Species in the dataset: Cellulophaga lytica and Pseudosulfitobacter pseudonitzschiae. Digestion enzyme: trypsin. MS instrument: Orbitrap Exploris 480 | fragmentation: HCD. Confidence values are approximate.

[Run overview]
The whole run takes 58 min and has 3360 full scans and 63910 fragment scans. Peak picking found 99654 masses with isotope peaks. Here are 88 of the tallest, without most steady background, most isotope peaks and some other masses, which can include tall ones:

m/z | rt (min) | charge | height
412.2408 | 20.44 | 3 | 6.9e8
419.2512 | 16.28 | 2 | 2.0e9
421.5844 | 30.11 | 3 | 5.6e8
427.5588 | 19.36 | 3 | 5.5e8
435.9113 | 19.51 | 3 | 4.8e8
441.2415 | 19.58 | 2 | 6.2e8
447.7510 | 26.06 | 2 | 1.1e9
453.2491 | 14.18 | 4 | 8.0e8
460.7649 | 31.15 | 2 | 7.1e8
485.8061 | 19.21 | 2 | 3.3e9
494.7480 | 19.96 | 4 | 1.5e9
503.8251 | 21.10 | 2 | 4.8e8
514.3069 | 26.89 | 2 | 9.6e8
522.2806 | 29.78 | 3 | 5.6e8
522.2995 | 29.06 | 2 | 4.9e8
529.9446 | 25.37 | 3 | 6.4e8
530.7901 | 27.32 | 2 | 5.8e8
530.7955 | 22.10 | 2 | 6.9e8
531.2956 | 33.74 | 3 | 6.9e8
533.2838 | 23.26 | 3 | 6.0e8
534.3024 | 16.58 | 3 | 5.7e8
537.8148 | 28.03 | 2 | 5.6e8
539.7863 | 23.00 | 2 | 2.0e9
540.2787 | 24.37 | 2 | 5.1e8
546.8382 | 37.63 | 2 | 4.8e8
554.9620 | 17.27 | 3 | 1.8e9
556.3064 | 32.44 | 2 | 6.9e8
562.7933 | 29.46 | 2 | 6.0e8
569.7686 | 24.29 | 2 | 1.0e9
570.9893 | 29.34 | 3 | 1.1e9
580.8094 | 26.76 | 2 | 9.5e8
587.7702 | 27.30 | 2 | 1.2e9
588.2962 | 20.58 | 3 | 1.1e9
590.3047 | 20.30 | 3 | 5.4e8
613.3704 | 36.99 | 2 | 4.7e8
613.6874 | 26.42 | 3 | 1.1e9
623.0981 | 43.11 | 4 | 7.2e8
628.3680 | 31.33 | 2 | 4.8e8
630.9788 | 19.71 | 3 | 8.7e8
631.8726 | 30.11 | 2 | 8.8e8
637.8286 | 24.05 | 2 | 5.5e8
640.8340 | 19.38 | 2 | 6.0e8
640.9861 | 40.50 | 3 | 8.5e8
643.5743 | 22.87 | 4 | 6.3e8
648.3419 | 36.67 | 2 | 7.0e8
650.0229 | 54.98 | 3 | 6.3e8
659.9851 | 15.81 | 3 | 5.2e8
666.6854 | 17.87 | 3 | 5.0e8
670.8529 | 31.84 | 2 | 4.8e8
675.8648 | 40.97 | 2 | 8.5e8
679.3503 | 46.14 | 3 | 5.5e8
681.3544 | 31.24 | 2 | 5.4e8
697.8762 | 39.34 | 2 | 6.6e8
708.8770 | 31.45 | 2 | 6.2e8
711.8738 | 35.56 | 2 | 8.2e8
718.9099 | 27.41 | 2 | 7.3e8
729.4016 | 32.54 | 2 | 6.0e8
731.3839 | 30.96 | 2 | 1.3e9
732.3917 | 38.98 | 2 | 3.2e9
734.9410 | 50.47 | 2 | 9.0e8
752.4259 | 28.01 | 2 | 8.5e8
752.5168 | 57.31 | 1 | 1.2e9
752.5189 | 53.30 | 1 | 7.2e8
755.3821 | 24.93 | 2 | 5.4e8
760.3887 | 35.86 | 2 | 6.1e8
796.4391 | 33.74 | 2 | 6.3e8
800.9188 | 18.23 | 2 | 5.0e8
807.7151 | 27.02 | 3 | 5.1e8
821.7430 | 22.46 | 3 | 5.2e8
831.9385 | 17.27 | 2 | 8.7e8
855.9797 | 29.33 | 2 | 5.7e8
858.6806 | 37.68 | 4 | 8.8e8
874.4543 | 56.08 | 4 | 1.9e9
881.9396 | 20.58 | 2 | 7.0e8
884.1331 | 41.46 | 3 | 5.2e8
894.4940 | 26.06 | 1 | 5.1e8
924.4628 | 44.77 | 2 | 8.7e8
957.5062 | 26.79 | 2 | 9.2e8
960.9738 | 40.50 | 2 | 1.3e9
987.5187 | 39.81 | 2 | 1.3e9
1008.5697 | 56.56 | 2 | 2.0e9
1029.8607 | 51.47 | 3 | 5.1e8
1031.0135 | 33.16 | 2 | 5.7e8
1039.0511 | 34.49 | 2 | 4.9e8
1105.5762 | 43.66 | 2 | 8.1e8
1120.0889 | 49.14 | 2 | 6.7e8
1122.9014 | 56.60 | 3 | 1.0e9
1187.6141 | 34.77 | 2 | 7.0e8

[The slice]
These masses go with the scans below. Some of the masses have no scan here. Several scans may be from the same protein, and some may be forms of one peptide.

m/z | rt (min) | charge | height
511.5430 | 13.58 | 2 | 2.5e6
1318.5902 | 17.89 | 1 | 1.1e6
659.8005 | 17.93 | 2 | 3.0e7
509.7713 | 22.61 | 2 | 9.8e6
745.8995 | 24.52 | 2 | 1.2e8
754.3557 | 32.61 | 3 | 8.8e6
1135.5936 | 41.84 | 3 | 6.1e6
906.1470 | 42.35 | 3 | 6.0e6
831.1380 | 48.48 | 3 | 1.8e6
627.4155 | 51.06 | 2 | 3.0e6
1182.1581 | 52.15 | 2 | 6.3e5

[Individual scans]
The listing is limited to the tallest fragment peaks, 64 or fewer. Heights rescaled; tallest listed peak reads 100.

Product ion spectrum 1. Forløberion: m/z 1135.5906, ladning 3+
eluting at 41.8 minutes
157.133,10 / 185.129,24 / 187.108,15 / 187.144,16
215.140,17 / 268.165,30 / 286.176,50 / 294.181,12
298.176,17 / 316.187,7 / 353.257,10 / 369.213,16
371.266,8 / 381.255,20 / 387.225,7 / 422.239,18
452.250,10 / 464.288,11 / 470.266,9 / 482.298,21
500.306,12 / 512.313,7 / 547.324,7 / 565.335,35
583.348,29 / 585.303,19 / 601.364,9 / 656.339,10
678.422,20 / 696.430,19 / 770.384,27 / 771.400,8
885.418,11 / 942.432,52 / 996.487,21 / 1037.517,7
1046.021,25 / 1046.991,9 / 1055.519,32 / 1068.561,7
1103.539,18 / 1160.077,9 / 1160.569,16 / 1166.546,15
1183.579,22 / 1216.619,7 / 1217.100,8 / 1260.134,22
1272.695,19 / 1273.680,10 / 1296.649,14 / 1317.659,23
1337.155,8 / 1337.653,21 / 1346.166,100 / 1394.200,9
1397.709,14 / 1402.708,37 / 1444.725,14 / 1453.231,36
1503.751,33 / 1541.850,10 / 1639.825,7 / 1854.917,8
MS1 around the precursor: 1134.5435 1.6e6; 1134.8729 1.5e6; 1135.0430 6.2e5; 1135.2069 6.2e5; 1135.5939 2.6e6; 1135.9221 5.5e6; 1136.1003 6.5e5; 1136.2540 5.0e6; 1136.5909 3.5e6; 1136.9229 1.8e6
What each peak is: 294.181 y2 +FK, 422.239 y3 +Q, 585.303 y4 +Y, 656.339 y5 +A, 770.384 y6 +N, 885.418 y7 +D, 942.432 y8 +G, 1055.519 y9 +L, 1183.579 y10 +Q, 1296.649 y11 +L, 1397.709 y12 +T, 1639.825 y14 +NQ, 1854.917 y16 +SQ, 996.487 y17^2 +H, 1046.021 y18^2 +V, 1103.539 y19^2 +D, 1160.077 y20^2 +I, 1216.619 y21^2 +L, 1260.134 y22^2 +S, 1317.659 y23^2 +D, 1346.166 y24^2 +G, 1402.708 y25^2 +L, 1453.231 y26^2 +T, 1503.751 y27^2 +T, 185.129 b2 +LA, 286.176 b3 +T, 500.306 b5 +LT, 601.364 b6 +T, 1037.517 y9-H2O, 1166.546 y10-NH3, 1337.155 y24-H2O^2, 1337.653 y24-NH3^2, 1394.200 y25-NH3^2, 1444.725 y26-NH3^2, 268.165 b3-H2O, 381.255 b4-H2O, 482.298 b5-H2O, 583.348 b6-H2O, 696.430 b7-H2O, 157.133 a2, 187.144 internal TL-CO, 215.140 internal TL, 298.176 internal TLT-H2O, 316.187 internal TLT, 387.225 internal ATLT, 1160.569 y20^2 iso1
First choice: LATLTTLGDSLIDVHSQNQTLQLGDNAYQFK
Confidence: confident
Protein: DNA repair protein RecN (Celly_3289, F0RF89)

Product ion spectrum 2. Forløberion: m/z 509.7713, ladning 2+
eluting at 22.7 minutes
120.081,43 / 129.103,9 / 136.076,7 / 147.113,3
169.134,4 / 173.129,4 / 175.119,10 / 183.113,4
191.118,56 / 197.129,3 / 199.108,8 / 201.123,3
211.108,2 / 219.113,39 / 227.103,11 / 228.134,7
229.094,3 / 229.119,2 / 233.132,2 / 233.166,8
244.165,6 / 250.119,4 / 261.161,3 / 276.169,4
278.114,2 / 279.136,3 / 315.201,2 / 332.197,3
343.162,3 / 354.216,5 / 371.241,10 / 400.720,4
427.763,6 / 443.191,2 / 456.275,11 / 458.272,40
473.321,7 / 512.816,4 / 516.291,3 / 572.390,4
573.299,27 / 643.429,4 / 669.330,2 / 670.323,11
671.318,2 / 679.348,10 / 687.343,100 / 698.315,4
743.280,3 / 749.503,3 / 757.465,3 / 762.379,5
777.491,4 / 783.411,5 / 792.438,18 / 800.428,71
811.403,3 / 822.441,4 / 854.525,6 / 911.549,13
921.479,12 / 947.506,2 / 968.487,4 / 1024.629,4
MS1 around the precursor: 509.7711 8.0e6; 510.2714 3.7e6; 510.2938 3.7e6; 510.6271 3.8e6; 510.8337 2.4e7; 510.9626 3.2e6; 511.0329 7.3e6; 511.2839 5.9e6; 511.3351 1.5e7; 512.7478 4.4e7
What each peak is: 175.119 y1 +R, 371.241 y3 +PV, 458.272 y4 +S, 573.299 y5 +D, 687.343 y6 +N, 800.428 y7 +I, 400.720 y7^2, 219.113 b2 +AF, 332.197 b3 +I, 354.216 y3-NH3, 669.330 y6-H2O, 191.118 a2, 169.134 internal PV-CO, 197.129 internal PV, 228.134 internal IN, 233.166 internal FI-CO, 261.161 internal FI, 343.162 internal IND, 120.081 imm(F)
First choice: AFINDSPVR
Confidence: confident
Protein: DNA repair protein RecN (Celly_3289, F0RF89)

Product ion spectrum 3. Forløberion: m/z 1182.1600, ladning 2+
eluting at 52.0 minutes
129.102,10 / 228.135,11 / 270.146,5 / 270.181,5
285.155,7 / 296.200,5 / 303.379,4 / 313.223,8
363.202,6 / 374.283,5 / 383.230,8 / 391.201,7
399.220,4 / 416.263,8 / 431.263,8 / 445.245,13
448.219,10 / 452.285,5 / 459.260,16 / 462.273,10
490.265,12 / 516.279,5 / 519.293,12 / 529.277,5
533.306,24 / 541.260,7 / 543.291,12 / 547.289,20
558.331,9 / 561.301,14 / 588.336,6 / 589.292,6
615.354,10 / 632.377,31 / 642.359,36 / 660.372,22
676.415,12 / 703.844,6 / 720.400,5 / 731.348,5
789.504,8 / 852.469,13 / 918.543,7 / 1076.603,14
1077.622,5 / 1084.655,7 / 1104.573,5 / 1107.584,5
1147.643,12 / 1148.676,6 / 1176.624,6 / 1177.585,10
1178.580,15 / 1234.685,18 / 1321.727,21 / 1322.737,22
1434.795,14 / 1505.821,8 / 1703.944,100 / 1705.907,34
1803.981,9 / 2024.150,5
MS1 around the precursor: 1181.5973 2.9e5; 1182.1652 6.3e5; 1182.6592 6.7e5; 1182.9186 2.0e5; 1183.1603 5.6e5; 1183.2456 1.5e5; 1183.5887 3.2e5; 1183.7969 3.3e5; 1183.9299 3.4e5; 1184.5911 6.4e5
What each peak is: 416.263 y3 +QIR, 676.415 y5 +FI, 789.504 y6 +I, 918.543 y7 +E, 1076.603 y9 +GT, 1147.643 y10 +A, 1234.685 y11 +S, 1321.727 y12 +S, 1434.795 y13 +L, 1505.821 y14 +A, 1703.944 y16 +PT, 852.469 y16^2, 228.135 b3 +GIG, 561.301 b6 +LGY, 660.372 b7 +V, 543.291 b6-H2O, 642.359 b7-H2O, 533.306 a6, 632.377 a7, 270.146 internal PTA, 383.230 internal PTAL, 391.201 internal GLGY, 1322.737 y12 iso1
First choice: GIGLGYVPTALSSAGTEIFIQIR
Confidence: confident
Protein: Aminomethyltransferase (gcvT, F0RH85)

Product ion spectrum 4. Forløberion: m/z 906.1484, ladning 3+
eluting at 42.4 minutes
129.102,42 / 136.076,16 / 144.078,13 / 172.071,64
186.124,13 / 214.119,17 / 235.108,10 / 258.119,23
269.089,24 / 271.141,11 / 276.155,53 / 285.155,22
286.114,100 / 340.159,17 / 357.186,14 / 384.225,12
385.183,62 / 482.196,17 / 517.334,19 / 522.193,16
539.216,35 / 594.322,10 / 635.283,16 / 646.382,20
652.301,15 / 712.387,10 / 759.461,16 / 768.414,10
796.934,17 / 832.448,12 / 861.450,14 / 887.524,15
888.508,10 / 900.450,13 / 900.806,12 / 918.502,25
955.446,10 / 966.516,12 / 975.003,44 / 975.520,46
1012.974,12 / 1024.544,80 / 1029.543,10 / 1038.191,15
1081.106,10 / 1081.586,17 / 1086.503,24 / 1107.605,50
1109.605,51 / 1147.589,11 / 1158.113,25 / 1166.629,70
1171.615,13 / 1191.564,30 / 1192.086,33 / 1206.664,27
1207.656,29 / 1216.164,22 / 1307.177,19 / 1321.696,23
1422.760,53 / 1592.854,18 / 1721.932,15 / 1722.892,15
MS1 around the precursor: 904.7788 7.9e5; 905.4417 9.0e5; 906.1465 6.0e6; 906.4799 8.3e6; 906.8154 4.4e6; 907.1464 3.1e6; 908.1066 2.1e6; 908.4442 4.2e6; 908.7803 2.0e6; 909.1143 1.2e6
What each peak is: 276.155 y2 +KE, 517.334 y4 +KI, 646.382 y5 +E, 759.461 y6 +I, 887.524 y7 +Q, 1107.605 y9 +GY, 1206.664 y10 +V, 1321.696 y11 +D, 1422.760 y12 +T, 1592.854 y14 +GI, 796.934 y14^2, 861.450 y15^2 +E, 975.003 y17^2 +NL, 1024.544 y18^2 +V, 1081.106 y19^2 +I, 1109.605 y20^2 +G, 1166.629 y21^2 +N, 1216.164 y22^2 +V, 172.071 b2 +NG, 286.114 b3 +N, 385.183 b4 +V, 768.414 b8, 966.516 y17-NH3^2, 1158.113 y21-NH3^2, 1207.656 y22-NH3^2, 269.089 b3-NH3, 482.196 b5-NH3, 539.216 b6-NH3, 652.301 b7-NH3, 144.078 a2, 258.119 a3, 357.186 a4, 900.450 precursor-NH3^3, 186.124 internal NV-CO, 214.119 internal NV, 271.141 internal GNV, 285.155 internal NGI, 384.225 internal VNGI, 136.076 imm(Y)
First choice: NGNVNGIVNLEGITDVGYQIEKIKE
Confidence: confident
Protein: Gliding motility-associated lipoprotein GldH (Celly_1414, F0RHX7)

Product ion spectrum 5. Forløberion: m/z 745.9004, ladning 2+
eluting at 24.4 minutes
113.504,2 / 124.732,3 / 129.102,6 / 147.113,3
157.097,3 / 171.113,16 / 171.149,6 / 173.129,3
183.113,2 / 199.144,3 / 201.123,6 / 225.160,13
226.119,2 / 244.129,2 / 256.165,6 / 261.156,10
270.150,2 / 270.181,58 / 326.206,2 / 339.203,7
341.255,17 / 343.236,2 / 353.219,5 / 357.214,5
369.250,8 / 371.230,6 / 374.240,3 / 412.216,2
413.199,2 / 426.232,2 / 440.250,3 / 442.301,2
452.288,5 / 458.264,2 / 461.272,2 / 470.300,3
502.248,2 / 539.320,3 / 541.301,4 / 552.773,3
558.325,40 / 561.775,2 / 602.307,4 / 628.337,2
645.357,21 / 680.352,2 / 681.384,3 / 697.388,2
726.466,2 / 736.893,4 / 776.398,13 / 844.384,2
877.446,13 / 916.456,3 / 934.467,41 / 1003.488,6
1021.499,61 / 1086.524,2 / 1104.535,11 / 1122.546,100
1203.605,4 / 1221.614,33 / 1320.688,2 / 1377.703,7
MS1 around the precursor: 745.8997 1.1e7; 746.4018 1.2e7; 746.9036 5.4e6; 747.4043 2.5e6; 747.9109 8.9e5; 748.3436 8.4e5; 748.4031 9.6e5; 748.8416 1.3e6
What each peak is: 147.113 y1 +K, 261.156 y2 +N, 374.240 y3 +L, 461.272 y4 +S, 558.325 y5 +P, 645.357 y6 +S, 776.398 y7 +M, 877.446 y8 +T, 934.467 y9 +G, 1021.499 y10 +S, 1122.546 y11 +T, 561.775 y11^2, 1221.614 y12 +V, 1320.688 y13 +V, 1377.703 y14 +G, 171.113 b2 +IG, 270.181 b3 +V, 369.250 b4 +V, 470.300 b5 +T, 129.102 y1-H2O, 244.129 y2-NH3, 357.214 y3-NH3, 541.301 y5-NH3, 628.337 y6-NH3, 916.456 y9-H2O, 1003.488 y10-H2O, 502.248 y10-H2O^2, 1104.535 y11-H2O, 552.773 y11-H2O^2, 1203.605 y12-H2O, 602.307 y12-H2O^2, 680.352 y14-H2O^2, 452.288 b5-H2O, 539.320 b6-H2O, 697.388 b8-H2O, 341.255 a4, 442.301 a5, 736.893 precursor-H2O^2, 157.097 internal GV, 171.149 internal VV-CO, 173.129 internal VT-CO, 183.113 internal VT-H2O, 199.144 internal VV, 201.123 internal VT, 256.165 internal GVV
First choice: IGVVTSGTMSPSLNK
Confidence: confident
Protein: Aminomethyltransferase (gcvT, F0RH85)

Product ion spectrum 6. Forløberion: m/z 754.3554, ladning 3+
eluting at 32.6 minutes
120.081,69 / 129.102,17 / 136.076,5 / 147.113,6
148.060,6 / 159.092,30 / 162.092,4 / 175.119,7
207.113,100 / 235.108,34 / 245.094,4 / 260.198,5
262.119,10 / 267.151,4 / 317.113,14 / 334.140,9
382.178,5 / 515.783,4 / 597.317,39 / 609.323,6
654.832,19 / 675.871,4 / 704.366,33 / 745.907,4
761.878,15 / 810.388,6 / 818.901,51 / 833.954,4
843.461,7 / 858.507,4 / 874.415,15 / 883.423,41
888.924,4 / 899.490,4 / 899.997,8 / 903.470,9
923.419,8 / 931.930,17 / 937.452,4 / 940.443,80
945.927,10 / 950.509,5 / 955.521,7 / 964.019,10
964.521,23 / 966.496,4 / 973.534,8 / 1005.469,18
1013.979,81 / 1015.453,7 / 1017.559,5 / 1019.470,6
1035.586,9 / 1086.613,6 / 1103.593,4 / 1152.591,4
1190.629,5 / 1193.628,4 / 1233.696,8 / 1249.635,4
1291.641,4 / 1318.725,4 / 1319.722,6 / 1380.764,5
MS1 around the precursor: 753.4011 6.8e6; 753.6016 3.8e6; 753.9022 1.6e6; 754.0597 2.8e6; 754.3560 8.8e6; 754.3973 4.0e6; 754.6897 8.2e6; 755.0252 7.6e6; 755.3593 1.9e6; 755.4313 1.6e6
What each peak is: 175.119 y1 +R, 515.783 y8^2, 1193.628 y9 +Y, 597.317 y9^2, 654.832 y10^2 +D, 704.366 y11^2 +V, 761.878 y12^2 +D, 818.901 y13^2 +N, 883.423 y14^2 +E, 940.443 y15^2 +N, 1013.979 y16^2 +F, 235.108 b2 +SF, 382.178 b3 +F, 810.388 y13-NH3^2, 874.415 y14-H2O^2, 931.930 y15-NH3^2, 1005.469 y16-NH3^2, 207.113 a2, 262.119 internal FN, 120.081 imm(F), 136.076 imm(Y)
First choice: SFFNENDVDYEENTIIRR
Confidence: confident
Protein: DNA repair protein RecN (Celly_3289, F0RF89)

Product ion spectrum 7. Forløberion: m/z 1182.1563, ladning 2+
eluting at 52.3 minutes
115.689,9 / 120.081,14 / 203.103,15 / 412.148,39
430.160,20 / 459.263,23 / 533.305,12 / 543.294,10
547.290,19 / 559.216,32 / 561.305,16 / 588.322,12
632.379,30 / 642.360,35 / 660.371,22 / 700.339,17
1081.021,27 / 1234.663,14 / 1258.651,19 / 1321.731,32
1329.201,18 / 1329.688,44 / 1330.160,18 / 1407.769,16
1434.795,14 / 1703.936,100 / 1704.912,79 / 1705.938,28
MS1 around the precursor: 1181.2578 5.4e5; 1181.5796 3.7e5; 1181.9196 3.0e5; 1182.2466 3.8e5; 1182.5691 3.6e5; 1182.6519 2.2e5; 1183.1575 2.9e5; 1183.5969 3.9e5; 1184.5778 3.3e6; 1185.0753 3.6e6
Same precursor as scan 3 and at about the same time. Shared peaks include scan 3's b6, b7, y13 and y16.
What each peak is: 1434.795 y13, 1703.936 y16 +PTA, 561.305 b6, 660.371 b7 +V, 543.294 b6-H2O, 642.360 b7-H2O, 533.305 a6, 632.379 a7, 120.081 imm(F)
First choice: GIGLGYVPTALSSAGTEIFIQIR
Confidence: possible
Protein: Aminomethyltransferase (gcvT, F0RH85), if the peptide is right

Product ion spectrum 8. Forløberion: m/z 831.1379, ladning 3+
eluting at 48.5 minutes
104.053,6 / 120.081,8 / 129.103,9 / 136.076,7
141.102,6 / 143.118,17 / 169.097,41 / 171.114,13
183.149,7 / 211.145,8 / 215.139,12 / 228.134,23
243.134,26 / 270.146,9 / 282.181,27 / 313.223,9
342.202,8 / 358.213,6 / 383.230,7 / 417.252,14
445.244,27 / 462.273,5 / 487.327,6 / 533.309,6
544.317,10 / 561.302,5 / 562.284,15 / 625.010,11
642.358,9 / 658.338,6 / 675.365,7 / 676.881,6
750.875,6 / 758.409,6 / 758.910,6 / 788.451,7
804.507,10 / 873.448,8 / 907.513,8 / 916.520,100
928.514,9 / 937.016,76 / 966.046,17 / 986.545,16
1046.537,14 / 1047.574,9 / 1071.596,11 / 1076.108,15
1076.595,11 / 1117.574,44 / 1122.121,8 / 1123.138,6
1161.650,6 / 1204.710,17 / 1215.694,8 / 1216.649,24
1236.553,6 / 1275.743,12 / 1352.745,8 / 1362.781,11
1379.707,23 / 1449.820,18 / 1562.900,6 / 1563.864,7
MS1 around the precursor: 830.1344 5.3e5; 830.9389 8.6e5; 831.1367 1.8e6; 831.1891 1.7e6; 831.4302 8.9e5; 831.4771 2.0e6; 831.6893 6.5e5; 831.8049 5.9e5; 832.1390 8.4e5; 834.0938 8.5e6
Against scan 3, this peptide measures about 128.09 Da heavier. Shared peaks include that scan's b3 and b6. Moved by the same mass: that scan's y5 to 804.507 (y6 here), y9 to 1204.710 (y10 here), y10 to 1275.743 (y11 here), y11 to 1362.781 (y12 here), y12 to 1449.820 (y13 here).
What each peak is: 804.507 y6, 1204.710 y10, 1275.743 y11 +A, 1362.781 y12 +S, 1449.820 y13 +S, 1562.900 y14 +L, 916.520 y17^2 +PTA, 966.046 y18^2 +V, 1047.574 y19^2 +Y, 1076.108 y20^2 +G, 171.114 b2 +GI, 228.134 b3 +G, 561.302 b6 +LGY, 1216.649 b13, 129.103 y1-H2O, 907.513 y17-H2O^2, 642.358 b7-H2O, 143.118 a2, 533.309 a6, 270.146 internal PTA, 383.230 internal PTAL, 120.081 imm(F), 136.076 imm(Y)
First choice: GIGLGYVPTALSSAGTEIFIQIRK
Confidence: confident
Protein: Aminomethyltransferase (gcvT, F0RH85)
Likely interfering peptide: IEVFNTMNETGLVPLFYHSDVDLAKNILK (4+), giving 243.134 b2, 342.202 b3, 487.327 y4, 1215.694 y11, 1236.553 b11

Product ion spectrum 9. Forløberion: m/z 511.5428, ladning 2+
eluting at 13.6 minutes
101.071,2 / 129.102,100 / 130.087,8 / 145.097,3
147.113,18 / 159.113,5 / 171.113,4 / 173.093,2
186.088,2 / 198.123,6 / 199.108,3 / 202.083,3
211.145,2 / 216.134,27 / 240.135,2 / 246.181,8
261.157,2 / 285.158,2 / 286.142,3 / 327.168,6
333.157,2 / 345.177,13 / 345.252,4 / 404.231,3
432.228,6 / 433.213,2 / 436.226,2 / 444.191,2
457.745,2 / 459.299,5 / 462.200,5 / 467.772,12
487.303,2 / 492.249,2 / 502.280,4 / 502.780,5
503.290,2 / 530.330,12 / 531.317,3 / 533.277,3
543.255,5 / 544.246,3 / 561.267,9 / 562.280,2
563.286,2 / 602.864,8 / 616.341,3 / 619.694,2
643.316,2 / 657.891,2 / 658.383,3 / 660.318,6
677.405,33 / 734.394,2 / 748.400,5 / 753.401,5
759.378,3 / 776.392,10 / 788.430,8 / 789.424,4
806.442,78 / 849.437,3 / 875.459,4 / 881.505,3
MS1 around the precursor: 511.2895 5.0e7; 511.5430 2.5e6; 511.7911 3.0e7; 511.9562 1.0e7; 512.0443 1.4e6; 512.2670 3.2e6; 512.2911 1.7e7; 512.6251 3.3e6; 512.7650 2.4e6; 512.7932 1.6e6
What each peak is: -
First choice: unidentified
Some peaks fit a peptide that may have been co-isolated: SKEFANVVK (2+), giving 147.113 y1, 216.134 b2, 246.181 y2, 345.177 b3, 345.252 y3, 530.330 y5, 563.286 b5, 776.392 b7, 806.442 y7, 875.459 b8

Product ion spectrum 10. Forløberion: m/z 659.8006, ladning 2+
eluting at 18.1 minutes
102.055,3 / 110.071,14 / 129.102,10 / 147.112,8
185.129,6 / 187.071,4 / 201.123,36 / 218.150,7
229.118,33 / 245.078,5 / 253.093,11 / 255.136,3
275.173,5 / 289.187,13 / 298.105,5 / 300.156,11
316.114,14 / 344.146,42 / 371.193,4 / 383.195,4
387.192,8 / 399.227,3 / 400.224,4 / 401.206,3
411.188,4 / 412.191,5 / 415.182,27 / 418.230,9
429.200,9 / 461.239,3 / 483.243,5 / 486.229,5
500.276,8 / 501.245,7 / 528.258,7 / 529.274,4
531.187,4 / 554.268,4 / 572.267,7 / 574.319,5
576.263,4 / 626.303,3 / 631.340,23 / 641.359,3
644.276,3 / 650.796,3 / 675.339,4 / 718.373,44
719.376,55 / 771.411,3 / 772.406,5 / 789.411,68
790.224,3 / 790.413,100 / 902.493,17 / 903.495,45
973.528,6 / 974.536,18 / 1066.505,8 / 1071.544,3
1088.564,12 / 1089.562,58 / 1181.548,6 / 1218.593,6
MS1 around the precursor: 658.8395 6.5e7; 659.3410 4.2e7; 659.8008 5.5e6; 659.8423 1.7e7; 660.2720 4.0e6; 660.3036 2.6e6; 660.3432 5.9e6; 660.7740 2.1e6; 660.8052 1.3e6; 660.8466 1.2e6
What each peak is: 147.112 y1 +K, 218.150 y2 +A, 275.173 y3 +G, 461.239 y5 +AD, 576.263 y6 +D, 675.339 y7 +V, 1066.505 y10 +YDI, 1181.548 y11 +D, 253.093 b2 +HD, 531.187 b4 +YD, 644.276 b5 +I, 129.102 y1-H2O, 201.123 y2-NH3, 650.796 precursor-H2O^2, 110.071 imm(H)
First choice: HDYDIVDADGAK
Confidence: probable
Protein: Aminomethyltransferase (gcvT, F0RH85)
Likely interfering peptide: VEDALASGGVEAAK (2+), giving 229.118 b2, 289.187 y3, 344.146 b3, 415.182 b4, 418.230 y4, 574.319 y6, 631.340 y7, 718.373 y8, 789.411 y9, 902.493 y10, 1088.564 y12

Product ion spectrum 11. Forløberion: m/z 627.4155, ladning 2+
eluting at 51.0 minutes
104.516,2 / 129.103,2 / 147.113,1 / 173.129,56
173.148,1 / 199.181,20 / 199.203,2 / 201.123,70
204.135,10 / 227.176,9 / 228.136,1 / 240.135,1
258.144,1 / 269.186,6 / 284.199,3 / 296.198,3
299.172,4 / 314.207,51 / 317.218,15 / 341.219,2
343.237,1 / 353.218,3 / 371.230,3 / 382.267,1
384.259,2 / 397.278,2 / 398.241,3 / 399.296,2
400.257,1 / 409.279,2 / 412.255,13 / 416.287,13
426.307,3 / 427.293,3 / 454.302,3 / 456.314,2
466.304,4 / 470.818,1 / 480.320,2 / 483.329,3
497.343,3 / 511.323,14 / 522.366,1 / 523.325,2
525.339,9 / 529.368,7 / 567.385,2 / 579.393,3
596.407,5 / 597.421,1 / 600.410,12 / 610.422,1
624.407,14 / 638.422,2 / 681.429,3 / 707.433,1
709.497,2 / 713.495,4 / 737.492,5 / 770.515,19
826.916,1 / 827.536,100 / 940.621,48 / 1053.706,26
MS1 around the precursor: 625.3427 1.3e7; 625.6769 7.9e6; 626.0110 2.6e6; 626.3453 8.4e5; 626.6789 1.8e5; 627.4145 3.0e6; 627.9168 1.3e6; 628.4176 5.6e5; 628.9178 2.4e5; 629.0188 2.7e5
What each peak is: 147.113 y1 +K, 204.135 y2 +G, 317.218 y3 +L, 416.287 y4 +V, 529.368 y5 +L, 600.410 y6 +A, 713.495 y7 +L, 770.515 y8 +G, 827.536 y9 +G, 940.621 y10 +L, 470.818 y10^2, 1053.706 y11 +L, 201.123 b2 +SI, 314.207 b3 +L, 427.293 b4 +L, 129.103 y1-H2O, 296.198 b3-H2O, 409.279 b4-H2O, 466.304 b5-H2O, 523.325 b6-H2O, 173.129 a2, 399.296 a4, 199.181 internal IL-CO, 227.176 internal IL, 228.136 internal LGG, 284.199 internal LLG, 299.172 internal GGLA, 341.219 internal LLGG, 397.278 internal ILLG
First choice: SILLGGLALVLGK
Confidence: confident
Protein: DNA repair protein RecN (Celly_3289, F0RF89)

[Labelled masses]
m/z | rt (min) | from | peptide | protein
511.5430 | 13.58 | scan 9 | not assigned | -
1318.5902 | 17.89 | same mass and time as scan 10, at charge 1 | HDYDIVDADGAK | gcvT
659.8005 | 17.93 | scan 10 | HDYDIVDADGAK | gcvT
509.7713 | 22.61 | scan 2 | AFINDSPVR | DNA repair protein RecN (F0RF89)
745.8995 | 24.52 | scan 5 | IGVVTSGTMSPSLNK | gcvT
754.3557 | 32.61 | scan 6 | SFFNENDVDYEENTIIRR | DNA repair protein RecN (F0RF89)
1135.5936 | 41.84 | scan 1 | LATLTTLGDSLIDVHSQNQTLQLGDNAYQFK | DNA repair protein RecN (F0RF89)
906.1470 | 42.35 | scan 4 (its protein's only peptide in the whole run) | NGNVNGIVNLEGITDVGYQIEKIKE | Gliding motility-associated lipoprotein GldH (F0RHX7) (rests on one peptide)
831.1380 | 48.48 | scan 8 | GIGLGYVPTALSSAGTEIFIQIRK | gcvT
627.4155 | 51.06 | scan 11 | SILLGGLALVLGK | DNA repair protein RecN (F0RF89)
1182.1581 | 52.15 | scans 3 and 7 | GIGLGYVPTALSSAGTEIFIQIR | gcvT

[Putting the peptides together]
- Scans 1, 2, 6 and 11: 4 peptides of DNA repair protein RecN (Celly_3289, F0RF89). These scans cover residues 36-48, 77-94 and 104-143 of its 550 residues.
- Scans 3, 5, 8 and 10: 4 peptides of Aminomethyltransferase (gcvT, F0RH85). These scans cover residues 296-346 of its 361 residues. Scan 7 may belong here too.